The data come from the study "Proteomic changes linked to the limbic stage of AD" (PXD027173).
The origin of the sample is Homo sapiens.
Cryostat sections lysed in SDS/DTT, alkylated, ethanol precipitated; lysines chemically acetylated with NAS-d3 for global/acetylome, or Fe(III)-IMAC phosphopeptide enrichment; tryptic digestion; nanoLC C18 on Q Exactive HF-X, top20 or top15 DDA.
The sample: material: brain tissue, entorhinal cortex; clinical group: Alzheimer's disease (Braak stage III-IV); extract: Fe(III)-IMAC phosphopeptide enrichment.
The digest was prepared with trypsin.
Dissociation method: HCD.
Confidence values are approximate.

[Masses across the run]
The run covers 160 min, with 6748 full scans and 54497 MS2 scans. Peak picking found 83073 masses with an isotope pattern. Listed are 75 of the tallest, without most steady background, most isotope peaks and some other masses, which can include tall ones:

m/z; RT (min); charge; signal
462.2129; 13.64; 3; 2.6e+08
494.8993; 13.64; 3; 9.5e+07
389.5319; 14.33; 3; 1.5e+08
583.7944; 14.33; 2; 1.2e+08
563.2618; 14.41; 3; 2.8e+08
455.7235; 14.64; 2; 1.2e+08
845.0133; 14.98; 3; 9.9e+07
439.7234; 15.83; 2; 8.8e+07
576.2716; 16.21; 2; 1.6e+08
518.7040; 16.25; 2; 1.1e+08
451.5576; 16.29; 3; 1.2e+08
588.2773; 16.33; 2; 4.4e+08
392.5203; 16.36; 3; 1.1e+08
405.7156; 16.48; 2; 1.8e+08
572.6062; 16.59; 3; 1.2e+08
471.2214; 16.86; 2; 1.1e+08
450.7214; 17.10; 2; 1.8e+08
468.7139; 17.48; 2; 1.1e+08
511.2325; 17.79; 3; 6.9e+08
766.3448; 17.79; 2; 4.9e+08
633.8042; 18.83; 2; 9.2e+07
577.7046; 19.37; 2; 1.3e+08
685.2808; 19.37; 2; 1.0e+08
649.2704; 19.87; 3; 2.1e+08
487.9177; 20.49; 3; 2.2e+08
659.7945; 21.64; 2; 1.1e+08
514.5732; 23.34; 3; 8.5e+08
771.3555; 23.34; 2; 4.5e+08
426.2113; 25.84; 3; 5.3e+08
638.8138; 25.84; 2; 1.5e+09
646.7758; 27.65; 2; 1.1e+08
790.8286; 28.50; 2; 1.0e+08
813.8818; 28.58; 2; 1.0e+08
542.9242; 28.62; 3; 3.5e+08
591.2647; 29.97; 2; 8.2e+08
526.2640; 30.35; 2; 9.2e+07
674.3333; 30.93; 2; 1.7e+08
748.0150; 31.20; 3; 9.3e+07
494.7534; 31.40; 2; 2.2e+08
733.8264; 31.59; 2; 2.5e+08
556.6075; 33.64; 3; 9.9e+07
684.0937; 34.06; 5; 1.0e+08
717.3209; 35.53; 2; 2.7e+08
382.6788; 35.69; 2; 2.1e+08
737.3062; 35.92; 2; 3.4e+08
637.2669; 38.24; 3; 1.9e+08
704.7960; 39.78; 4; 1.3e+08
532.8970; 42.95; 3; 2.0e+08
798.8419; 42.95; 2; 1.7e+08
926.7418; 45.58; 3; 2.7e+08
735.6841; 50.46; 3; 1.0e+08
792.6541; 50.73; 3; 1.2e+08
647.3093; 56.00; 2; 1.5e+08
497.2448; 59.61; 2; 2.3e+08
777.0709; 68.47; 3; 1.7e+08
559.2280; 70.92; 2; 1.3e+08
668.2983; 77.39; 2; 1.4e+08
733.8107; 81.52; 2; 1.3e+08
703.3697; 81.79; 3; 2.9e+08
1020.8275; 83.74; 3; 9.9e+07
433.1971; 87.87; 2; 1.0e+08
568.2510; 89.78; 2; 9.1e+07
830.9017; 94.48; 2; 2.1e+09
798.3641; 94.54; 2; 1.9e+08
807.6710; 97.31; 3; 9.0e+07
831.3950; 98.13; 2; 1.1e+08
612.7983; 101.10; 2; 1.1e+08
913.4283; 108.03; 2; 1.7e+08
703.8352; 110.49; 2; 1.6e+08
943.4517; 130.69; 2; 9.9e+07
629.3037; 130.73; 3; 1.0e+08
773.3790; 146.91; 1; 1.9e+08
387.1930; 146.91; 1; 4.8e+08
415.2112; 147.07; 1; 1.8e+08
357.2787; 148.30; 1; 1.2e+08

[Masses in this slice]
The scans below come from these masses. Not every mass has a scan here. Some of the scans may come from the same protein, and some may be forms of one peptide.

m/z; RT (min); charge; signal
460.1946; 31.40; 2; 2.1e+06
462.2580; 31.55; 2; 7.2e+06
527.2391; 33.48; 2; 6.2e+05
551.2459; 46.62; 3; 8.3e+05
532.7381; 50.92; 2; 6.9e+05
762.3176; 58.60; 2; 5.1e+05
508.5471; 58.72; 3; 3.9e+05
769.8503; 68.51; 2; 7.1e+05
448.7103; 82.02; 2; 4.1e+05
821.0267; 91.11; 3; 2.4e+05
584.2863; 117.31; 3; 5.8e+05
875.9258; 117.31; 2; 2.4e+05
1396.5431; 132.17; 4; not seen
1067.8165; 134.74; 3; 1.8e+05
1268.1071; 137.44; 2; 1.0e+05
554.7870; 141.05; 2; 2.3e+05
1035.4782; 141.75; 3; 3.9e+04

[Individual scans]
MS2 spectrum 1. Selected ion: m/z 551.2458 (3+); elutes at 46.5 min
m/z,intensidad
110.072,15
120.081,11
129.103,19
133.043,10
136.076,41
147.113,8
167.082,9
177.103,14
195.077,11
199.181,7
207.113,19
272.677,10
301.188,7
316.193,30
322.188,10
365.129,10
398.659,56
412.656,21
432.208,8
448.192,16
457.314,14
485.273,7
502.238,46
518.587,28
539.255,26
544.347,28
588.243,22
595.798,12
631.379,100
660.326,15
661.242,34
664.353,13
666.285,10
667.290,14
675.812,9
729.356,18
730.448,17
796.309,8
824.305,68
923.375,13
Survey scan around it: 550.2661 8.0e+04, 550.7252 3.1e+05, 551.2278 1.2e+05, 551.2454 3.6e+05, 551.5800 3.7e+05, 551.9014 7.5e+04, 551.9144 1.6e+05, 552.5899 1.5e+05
Plausible peptides:
1) SFHC(cam)EYVSSLS(ph)KK [90%]
2) SFHC(cam)EYVSS(ph)LSKK [5%]
Source protein: V-type proton ATPase subunit S1 (ATP6AP1, Q15904)
Peak labels, taking the likeliest candidate: y1 = 147.113; y6 = 729.356; b5 = 661.242; b6 = 824.305; b6^2+ = 412.656; b7 = 923.375; y1-H2O = 129.103; y4-H3PO4 = 457.314; y5-H3PO4 = 544.347; y5-H3PO4^2+ = 272.677; y6-H3PO4 = 631.379; y6-H3PO4^2+ = 316.193; y7-H3PO4 = 730.448; y11-H3PO4^2+ = 660.326; a2 = 207.113; a6 = 796.309; parent-H3PO4^3+ = 518.587; Imm-H = 110.072; Imm-F = 120.081; Imm-C(cam) = 133.043; Imm-Y = 136.076

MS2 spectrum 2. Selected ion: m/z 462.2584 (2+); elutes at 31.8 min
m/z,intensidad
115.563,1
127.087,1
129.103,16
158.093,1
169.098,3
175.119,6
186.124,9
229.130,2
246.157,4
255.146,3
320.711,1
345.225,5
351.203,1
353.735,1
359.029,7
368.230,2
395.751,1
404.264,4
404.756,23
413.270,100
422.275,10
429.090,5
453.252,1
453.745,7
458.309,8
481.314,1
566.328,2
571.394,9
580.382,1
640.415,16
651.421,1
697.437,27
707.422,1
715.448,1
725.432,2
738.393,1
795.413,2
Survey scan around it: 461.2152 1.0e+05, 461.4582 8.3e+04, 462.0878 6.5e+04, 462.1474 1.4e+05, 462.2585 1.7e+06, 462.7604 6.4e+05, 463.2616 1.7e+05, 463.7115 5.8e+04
Plausible peptides:
1) KGS(ph)LLVAR [99%]
Source protein: V-type proton ATPase subunit S1 (ATP6AP1, Q15904)
Peak labels: y1 = 175.119; y2 = 246.157; y3 = 345.225; y4 = 458.309; y5 = 571.394; y6 = 738.393; y7 = 795.413; b2 = 186.124; y1-NH3 = 158.093; y2-NH3 = 229.130; y6-H3PO4 = 640.415; y6-H3PO4^2+ = 320.711; y7-H3PO4 = 697.437; b2-NH3 = 169.098; b3-H3PO4 = 255.146; b4-H3PO4 = 368.230; b5-H3PO4 = 481.314; b6-H3PO4 = 580.382; b7-H3PO4 = 651.421; parent-H3PO4^2+ = 413.270; parent-H2O^2+ = 453.252; parent-NH3^2+ = 453.745

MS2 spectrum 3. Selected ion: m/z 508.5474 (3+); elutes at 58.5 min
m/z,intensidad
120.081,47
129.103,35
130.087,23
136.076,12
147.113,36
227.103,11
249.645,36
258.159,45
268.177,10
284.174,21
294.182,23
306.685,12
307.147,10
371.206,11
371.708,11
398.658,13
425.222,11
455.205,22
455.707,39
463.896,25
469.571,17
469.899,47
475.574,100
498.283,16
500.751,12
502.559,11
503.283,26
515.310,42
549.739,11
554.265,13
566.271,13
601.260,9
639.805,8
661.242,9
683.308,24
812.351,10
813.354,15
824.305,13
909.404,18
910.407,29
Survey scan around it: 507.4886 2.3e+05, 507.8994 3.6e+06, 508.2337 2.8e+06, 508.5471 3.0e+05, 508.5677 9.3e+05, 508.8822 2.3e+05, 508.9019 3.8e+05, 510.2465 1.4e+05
Plausible peptides:
1) SFHC(cam)EYVS(ph)SLSK [40%]
2) SFHC(cam)EYVSS(ph)LSK [35%]
3) SFHC(cam)EYVSSLS(ph)K [10%]
Source protein: V-type proton ATPase subunit S1 (ATP6AP1, Q15904)
Peak labels, taking the likeliest candidate: y1 = 147.113; y5 = 601.260; b5 = 661.242; b6 = 824.305; y1-H2O = 129.103; y1-NH3 = 130.087; y5-H3PO4 = 503.283; y6-NH3 = 683.308; Imm-F = 120.081; Imm-Y = 136.076

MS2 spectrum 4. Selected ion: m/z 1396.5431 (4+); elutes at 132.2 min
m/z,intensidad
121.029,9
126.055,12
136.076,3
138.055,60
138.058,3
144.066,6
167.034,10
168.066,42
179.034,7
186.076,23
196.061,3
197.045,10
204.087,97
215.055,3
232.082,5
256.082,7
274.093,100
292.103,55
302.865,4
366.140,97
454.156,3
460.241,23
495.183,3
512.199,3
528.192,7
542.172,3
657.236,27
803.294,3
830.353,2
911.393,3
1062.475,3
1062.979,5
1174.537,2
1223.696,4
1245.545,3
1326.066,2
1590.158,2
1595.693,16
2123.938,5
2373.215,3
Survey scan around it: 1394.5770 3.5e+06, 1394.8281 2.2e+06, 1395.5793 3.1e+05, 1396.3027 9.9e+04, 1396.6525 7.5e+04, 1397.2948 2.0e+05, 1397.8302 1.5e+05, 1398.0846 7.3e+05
Plausible peptides: unidentified

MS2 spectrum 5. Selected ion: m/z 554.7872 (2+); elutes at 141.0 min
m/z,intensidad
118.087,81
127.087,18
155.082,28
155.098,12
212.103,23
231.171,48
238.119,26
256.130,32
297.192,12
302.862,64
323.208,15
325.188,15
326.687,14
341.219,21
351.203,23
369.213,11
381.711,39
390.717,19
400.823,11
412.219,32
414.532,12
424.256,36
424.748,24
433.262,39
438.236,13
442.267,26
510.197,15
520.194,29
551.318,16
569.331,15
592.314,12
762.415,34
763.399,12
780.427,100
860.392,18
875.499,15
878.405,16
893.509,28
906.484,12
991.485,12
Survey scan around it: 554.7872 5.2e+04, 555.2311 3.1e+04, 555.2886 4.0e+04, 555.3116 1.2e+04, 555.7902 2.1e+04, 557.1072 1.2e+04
Plausible peptides:
1) GPTISLT(ph)QIV [50%]
2) GPTIS(ph)LTQIV [45%]
Source protein: V-type proton ATPase subunit S1 (ATP6AP1, Q15904)
Peak labels, taking the likeliest candidate: y1 = 118.087; y2 = 231.171; b2 = 155.082; b3 = 256.130; b4 = 369.213; b6 = 569.331; b8 = 878.405; b9 = 991.485; y3-H2O = 341.219; y4-H3PO4 = 442.267; b3-H2O = 238.119; b4-H2O = 351.203; b5-H2O = 438.236; b6-H2O = 551.318; b8-H3PO4 = 780.427; b8-H2O = 860.392; b9-H3PO4 = 893.509; a2 = 127.087; internal SLT(ph)Q = 510.197

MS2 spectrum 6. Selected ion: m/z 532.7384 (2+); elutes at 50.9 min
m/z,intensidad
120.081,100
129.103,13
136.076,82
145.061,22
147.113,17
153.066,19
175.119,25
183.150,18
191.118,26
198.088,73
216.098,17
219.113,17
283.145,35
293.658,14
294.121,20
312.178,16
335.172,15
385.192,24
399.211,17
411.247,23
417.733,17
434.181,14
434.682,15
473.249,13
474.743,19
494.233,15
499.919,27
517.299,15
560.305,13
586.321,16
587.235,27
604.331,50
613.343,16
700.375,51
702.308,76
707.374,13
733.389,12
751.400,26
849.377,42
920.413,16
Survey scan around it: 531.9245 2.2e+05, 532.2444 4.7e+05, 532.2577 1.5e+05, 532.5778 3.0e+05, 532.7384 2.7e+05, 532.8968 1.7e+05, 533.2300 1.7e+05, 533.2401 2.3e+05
Plausible peptides:
1) GSAFSTSIS(ph)K [65%]
2) GSAFSTS(ph)ISK [25%]
3) GSAFST(ph)SISK [10%]
Source protein: Phenylalanine--tRNA ligase alpha subunit (FARSA, Q9Y285)
Peak labels, taking the likeliest candidate: y1 = 147.113; y6 = 702.308; y7 = 849.377; y8 = 920.413; b2 = 145.061; b3 = 216.098; y1-H2O = 129.103; y5-H3PO4 = 517.299; y6-H3PO4 = 604.331; y7-H3PO4 = 751.400; b3-H2O = 198.088; internal AF-CO = 191.118; internal AF = 219.113; Imm-F = 120.081

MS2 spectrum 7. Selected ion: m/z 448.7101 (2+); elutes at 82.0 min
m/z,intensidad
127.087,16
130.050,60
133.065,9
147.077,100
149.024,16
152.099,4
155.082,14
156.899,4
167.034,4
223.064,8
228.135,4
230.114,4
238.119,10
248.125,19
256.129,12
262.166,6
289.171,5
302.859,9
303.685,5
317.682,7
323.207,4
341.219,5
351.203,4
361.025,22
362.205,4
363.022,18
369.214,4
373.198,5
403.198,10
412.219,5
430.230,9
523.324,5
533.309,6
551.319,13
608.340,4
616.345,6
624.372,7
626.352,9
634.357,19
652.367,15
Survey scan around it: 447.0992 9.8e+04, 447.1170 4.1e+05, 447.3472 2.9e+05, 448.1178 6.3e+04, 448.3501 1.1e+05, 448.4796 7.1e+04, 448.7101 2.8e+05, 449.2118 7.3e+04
Plausible peptides:
1) GPTIS(ph)LTQ [98%]
Source protein: V-type proton ATPase subunit S1 (ATP6AP1, Q15904)
Peak labels: y1 = 147.077; y2 = 248.125; b2 = 155.082; b3 = 256.129; b4 = 369.214; y1-NH3 = 130.050; y2-H2O = 230.114; y4-H3PO4 = 430.230; b3-H2O = 238.119; b4-H2O = 351.203; b6-H3PO4 = 551.319; b7-H3PO4 = 652.367; a2 = 127.087; a3 = 228.135; a4 = 341.219

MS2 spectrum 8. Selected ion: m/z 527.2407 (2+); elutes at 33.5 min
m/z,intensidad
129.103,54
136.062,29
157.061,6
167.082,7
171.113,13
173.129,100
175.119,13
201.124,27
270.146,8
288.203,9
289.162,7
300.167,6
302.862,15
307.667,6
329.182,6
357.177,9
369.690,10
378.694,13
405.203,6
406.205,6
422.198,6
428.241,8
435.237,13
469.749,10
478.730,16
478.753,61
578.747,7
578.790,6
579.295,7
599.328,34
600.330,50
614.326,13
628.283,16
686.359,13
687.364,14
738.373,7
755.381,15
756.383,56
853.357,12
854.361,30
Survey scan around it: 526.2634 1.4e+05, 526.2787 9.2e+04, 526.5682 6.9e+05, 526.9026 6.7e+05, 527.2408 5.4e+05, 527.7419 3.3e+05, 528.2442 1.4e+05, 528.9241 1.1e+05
Plausible peptides:
1) SIS(ph)SPNVNR [98%]
Source protein: Kinesin-like protein KIF13B (KIF13B, Q9NQT8)
Peak labels: y1 = 175.119; y2 = 289.162; y5 = 599.328; y5^2+ = 300.167; y6 = 686.359; y7 = 853.357; b2 = 201.124; y7-H3PO4 = 755.381; b3-H3PO4 = 270.146; b4-H3PO4 = 357.177; a2 = 173.129

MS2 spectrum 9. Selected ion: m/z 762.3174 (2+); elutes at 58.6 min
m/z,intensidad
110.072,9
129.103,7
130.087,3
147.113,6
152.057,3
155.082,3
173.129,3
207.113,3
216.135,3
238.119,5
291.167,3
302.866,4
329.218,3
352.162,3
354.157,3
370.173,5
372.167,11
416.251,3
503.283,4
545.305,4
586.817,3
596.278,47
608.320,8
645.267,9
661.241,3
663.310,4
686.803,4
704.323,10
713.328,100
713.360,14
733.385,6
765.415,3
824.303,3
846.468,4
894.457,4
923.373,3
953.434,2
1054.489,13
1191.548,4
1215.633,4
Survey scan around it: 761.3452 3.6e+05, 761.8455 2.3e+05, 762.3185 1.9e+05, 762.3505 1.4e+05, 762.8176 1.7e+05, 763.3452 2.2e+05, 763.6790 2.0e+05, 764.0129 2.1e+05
Compared with scan 1, the neutral mass is about 128.10 Da lighter. Recurring here: that scan's b5, b6, b7 and y1.
Plausible peptides:
1) SFHC(cam)EYVSSLS(ph)K [65%]
2) SFHC(cam)EYVSS(ph)LSK [25%]
3) SFHC(cam)EYVS(ph)SLSK [10%]
Source protein: V-type proton ATPase subunit S1 (ATP6AP1, Q15904)
Peak labels, taking the likeliest candidate: y1 = 147.113; y10^2+ = 645.267; b3 = 372.167; b5 = 661.241; b6 = 824.303; b7 = 923.373; y1-H2O = 129.103; y1-NH3 = 130.087; y2-H3PO4 = 216.135; y3-H3PO4 = 329.218; y4-H3PO4 = 416.251; y5-H3PO4 = 503.283; y7-H3PO4 = 765.415; y8-H3PO4 = 894.457; y9-H3PO4 = 1054.489; y10-H3PO4 = 1191.548; y10-H3PO4^2+ = 596.278; b3-H2O = 354.157; a2 = 207.113; parent-H3PO4^2+ = 713.328; Imm-H = 110.072

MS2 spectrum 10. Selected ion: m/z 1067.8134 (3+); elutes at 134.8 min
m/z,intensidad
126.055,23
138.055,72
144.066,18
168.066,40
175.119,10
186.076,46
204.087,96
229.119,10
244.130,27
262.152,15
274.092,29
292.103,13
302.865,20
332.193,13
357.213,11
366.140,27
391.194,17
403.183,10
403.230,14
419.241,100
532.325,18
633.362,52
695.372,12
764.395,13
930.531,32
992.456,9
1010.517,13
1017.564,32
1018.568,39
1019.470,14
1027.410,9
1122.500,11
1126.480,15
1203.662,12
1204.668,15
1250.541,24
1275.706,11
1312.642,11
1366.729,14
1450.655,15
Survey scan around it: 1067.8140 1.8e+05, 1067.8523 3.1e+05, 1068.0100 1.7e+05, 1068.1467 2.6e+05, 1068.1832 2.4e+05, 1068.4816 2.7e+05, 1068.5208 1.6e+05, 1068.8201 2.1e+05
Plausible peptides:
1) QQVEGT(ph)AQEAVSAAGAAAQQVVDQAT(ph)EAGQK [40%]
2) QQVEGTAQEAVS(ph)AAGAAAQQVVDQAT(ph)EAGQK [20%]
Source protein: Adipogenesis regulatory factor (ADIRF, Q15847), if the peptide is right
Peak labels, taking the likeliest candidate: y3 = 332.193; y4 = 403.230; y9 = 1027.410; y10 = 1126.480

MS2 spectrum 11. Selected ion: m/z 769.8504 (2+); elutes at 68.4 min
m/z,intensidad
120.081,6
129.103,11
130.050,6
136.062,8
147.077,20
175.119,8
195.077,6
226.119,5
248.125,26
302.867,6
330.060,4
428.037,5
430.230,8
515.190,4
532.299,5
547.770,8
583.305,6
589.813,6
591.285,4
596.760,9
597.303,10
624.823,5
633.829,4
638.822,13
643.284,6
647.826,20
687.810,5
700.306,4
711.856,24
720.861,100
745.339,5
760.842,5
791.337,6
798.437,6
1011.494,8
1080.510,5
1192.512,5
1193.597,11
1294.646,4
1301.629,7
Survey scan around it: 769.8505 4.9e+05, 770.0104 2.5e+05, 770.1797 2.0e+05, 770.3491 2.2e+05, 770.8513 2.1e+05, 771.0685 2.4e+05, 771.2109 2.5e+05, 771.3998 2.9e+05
Against scan 7, the neutral mass is about 642.28 Da heavier. Recurring here: that scan's y1 and y2. Moved by the same mass: that scan's b4 to 1011.494 (b9 here).
Plausible peptides:
1) FDDHKGPTIS(ph)LTQ [95%]
Source protein: V-type proton ATPase subunit S1 (ATP6AP1, Q15904)
Peak labels: y1 = 147.077; y2 = 248.125; b4 = 515.190; b5 = 643.284; b6 = 700.306; b9 = 1011.494; y1-NH3 = 130.050; y4-H3PO4 = 430.230; y8-H3PO4 = 798.437; y10-H3PO4^2+ = 532.299; y11-H3PO4^2+ = 589.813; b10-H3PO4 = 1080.510; b11-H3PO4 = 1193.597; b11-H3PO4^2+ = 597.303; b12-H3PO4 = 1294.646; b12-H3PO4^2+ = 647.826; b12-H2O^2+ = 687.810; parent-H3PO4^2+ = 720.861; parent-H2O^2+ = 760.842; Imm-F = 120.081

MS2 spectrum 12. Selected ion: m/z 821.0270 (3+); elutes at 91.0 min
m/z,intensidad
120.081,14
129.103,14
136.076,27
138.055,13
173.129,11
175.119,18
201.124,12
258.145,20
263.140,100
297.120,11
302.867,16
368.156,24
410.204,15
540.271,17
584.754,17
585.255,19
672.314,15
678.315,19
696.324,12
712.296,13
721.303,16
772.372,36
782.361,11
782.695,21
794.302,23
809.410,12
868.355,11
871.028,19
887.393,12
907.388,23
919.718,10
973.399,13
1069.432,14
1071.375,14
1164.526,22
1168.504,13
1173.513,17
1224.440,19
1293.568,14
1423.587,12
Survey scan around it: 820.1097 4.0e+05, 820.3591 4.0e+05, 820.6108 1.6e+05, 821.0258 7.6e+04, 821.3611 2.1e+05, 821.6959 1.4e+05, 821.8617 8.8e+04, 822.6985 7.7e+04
Plausible peptides:
1) RS(ph)SAGSLESNVEGSIISS(ph)PHMR [30%]
2) RSS(ph)AGSLESNVEGSIISS(ph)PHMR [25%]
3) RSSAGS(ph)LESNVEGSIISS(ph)PHMR [25%]
Source protein: Isoform 3 of IQ motif and SEC7 domain-containing protein 1 (IQSEC1, Q6DN90-3), if the peptide is right
Peak labels, taking the likeliest candidate: y1 = 175.119; y4 = 540.271; y6 = 794.302; y7 = 907.388; y10 = 1164.526; y11 = 1293.568; b8 = 868.355; b10 = 1069.432; b11 = 1168.504; b11^2+ = 584.754; b14^2+ = 721.303; y6-H3PO4 = 696.324; y7-H3PO4 = 809.410; b14-H2O = 1423.587; b14-H3PO4^2+ = 672.314; b14-H2O^2+ = 712.296; internal GSL = 258.145; b11^2+ 13C = 585.255

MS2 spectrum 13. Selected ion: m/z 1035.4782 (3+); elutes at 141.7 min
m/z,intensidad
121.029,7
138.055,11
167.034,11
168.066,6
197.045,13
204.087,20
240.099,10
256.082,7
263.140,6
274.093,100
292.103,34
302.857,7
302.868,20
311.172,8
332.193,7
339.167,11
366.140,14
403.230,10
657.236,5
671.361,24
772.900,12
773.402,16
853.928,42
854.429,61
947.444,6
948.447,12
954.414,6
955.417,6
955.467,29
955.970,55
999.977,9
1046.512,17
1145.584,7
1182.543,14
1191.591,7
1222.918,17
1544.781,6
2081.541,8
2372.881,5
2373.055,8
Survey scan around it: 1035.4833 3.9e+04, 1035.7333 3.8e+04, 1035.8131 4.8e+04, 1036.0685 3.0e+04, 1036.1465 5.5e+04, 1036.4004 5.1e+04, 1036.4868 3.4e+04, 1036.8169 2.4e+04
Plausible peptides:
1) (pyro)-QQVEGTAQEAVS(ph)AAGAAAQQVVDQATEAGQK [80%]
2) (pyro)-QQVEGT(ph)AQEAVSAAGAAAQQVVDQATEAGQK [5%]
Source protein: Adipogenesis regulatory factor (ADIRF, Q15847)
Peak labels, taking the likeliest candidate: y3 = 332.193; y4 = 403.230; y9 = 947.444; y10 = 1046.512; y11 = 1145.584; b2 = 240.099; b3 = 339.167; b9 = 954.414; a3 = 311.172; b9 13C = 955.417

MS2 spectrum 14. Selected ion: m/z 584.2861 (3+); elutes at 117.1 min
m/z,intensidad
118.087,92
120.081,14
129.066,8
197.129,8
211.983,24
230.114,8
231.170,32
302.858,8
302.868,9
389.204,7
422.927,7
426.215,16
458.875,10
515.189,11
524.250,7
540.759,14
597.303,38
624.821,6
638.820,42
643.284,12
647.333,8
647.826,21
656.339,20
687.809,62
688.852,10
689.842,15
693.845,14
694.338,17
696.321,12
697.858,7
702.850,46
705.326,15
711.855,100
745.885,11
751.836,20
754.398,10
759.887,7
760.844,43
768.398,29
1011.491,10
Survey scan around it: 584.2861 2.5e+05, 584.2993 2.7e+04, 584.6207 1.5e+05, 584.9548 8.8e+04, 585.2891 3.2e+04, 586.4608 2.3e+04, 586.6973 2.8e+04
Relative to scan 11, the neutral mass is about 212.15 Da heavier. Shared peaks include that scan's b4, b5 and b9.
Plausible peptides:
1) FDDHKGPTIS(ph)LTQIV [95%]
Source protein: V-type proton ATPase subunit S1 (ATP6AP1, Q15904)
Peak labels: y1 = 118.087; y2 = 231.170; b4 = 515.189; b5 = 643.284; b9 = 1011.491; b13^2+ = 760.844; b10-H3PO4^2+ = 540.759; b11-H3PO4^2+ = 597.303; b12-H3PO4^2+ = 647.826; b12-H2O^2+ = 687.809; b13-H3PO4^2+ = 711.855; b13-H2O^2+ = 751.836; b14-H3PO4^2+ = 768.398; internal TQ = 230.114; Imm-F = 120.081

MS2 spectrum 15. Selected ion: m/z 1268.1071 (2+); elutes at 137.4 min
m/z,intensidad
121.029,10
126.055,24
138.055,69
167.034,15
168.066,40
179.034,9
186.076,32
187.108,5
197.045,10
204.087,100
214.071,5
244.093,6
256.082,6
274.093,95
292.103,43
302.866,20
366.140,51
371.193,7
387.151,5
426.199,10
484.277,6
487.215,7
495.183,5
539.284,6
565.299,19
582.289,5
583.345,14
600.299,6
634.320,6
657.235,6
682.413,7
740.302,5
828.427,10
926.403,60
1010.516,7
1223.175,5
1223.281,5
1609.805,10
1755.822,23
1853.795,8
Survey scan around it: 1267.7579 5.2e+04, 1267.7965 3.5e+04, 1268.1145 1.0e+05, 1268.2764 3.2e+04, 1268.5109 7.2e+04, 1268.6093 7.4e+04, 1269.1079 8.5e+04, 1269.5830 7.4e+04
Plausible peptides:
1) GDVVLVVPS(ph)DSEADQDAGWLVGVK [30%]
2) GDVVLVVPSDS(ph)EADQDAGWLVGVK [25%]
Source protein: Amphiphysin (AMPH, P49418), if the peptide is right
Peak labels, taking the likeliest candidate: y17 = 1853.795; b4 = 371.193; b5 = 484.277; b6 = 583.345; b7 = 682.413; y17-H3PO4 = 1755.822

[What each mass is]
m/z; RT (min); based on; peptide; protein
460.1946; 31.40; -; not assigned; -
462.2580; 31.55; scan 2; KGS(ph)LLVAR; ATP6AP1
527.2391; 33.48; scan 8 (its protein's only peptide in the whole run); SIS(ph)SPNVNR; KIF13B (rests on one peptide)
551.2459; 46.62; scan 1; SFHC(cam)EYVSSLS(ph)KK (site uncertain); ATP6AP1
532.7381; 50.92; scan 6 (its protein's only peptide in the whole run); GSAFSTSIS(ph)K (site uncertain); FARSA (rests on one peptide)
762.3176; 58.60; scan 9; SFHC(cam)EYVSSLS(ph)K (site uncertain); ATP6AP1
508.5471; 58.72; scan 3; SFHC(cam)EYVS(ph)SLSK (site uncertain); ATP6AP1
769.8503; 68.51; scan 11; FDDHKGPTIS(ph)LTQ; ATP6AP1
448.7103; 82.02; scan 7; GPTIS(ph)LTQ; ATP6AP1
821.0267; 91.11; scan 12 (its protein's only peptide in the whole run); RS(ph)SAGSLESNVEGSIISS(ph)PHMR (only a guess); IQSEC1, if the peptide is right (rests on one peptide)
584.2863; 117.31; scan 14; FDDHKGPTIS(ph)LTQIV; ATP6AP1
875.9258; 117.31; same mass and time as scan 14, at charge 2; FDDHKGPTIS(ph)LTQIV; ATP6AP1
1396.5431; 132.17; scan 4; not assigned; -
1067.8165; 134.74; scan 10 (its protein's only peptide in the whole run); QQVEGT(ph)AQEAVSAAGAAAQQVVDQAT(ph)EAGQK (only a guess); ADIRF, if the peptide is right (rests on one peptide)
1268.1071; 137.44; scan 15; GDVVLVVPS(ph)DSEADQDAGWLVGVK (only a guess); AMPH, if the peptide is right
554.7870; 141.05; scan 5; GPTISLT(ph)QIV (site uncertain); ATP6AP1
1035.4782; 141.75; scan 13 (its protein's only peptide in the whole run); (pyro)-QQVEGTAQEAVS(ph)AAGAAAQQVVDQATEAGQK (site uncertain); ADIRF (rests on one peptide)

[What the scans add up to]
- Scans 1, 2, 3, 5, 7, 9, 11 and 14: 7 peptides of V-type proton ATPase subunit S1 (ATP6AP1, Q15904). These scans cover residues 368-387 and 456-470 of its 470 residues.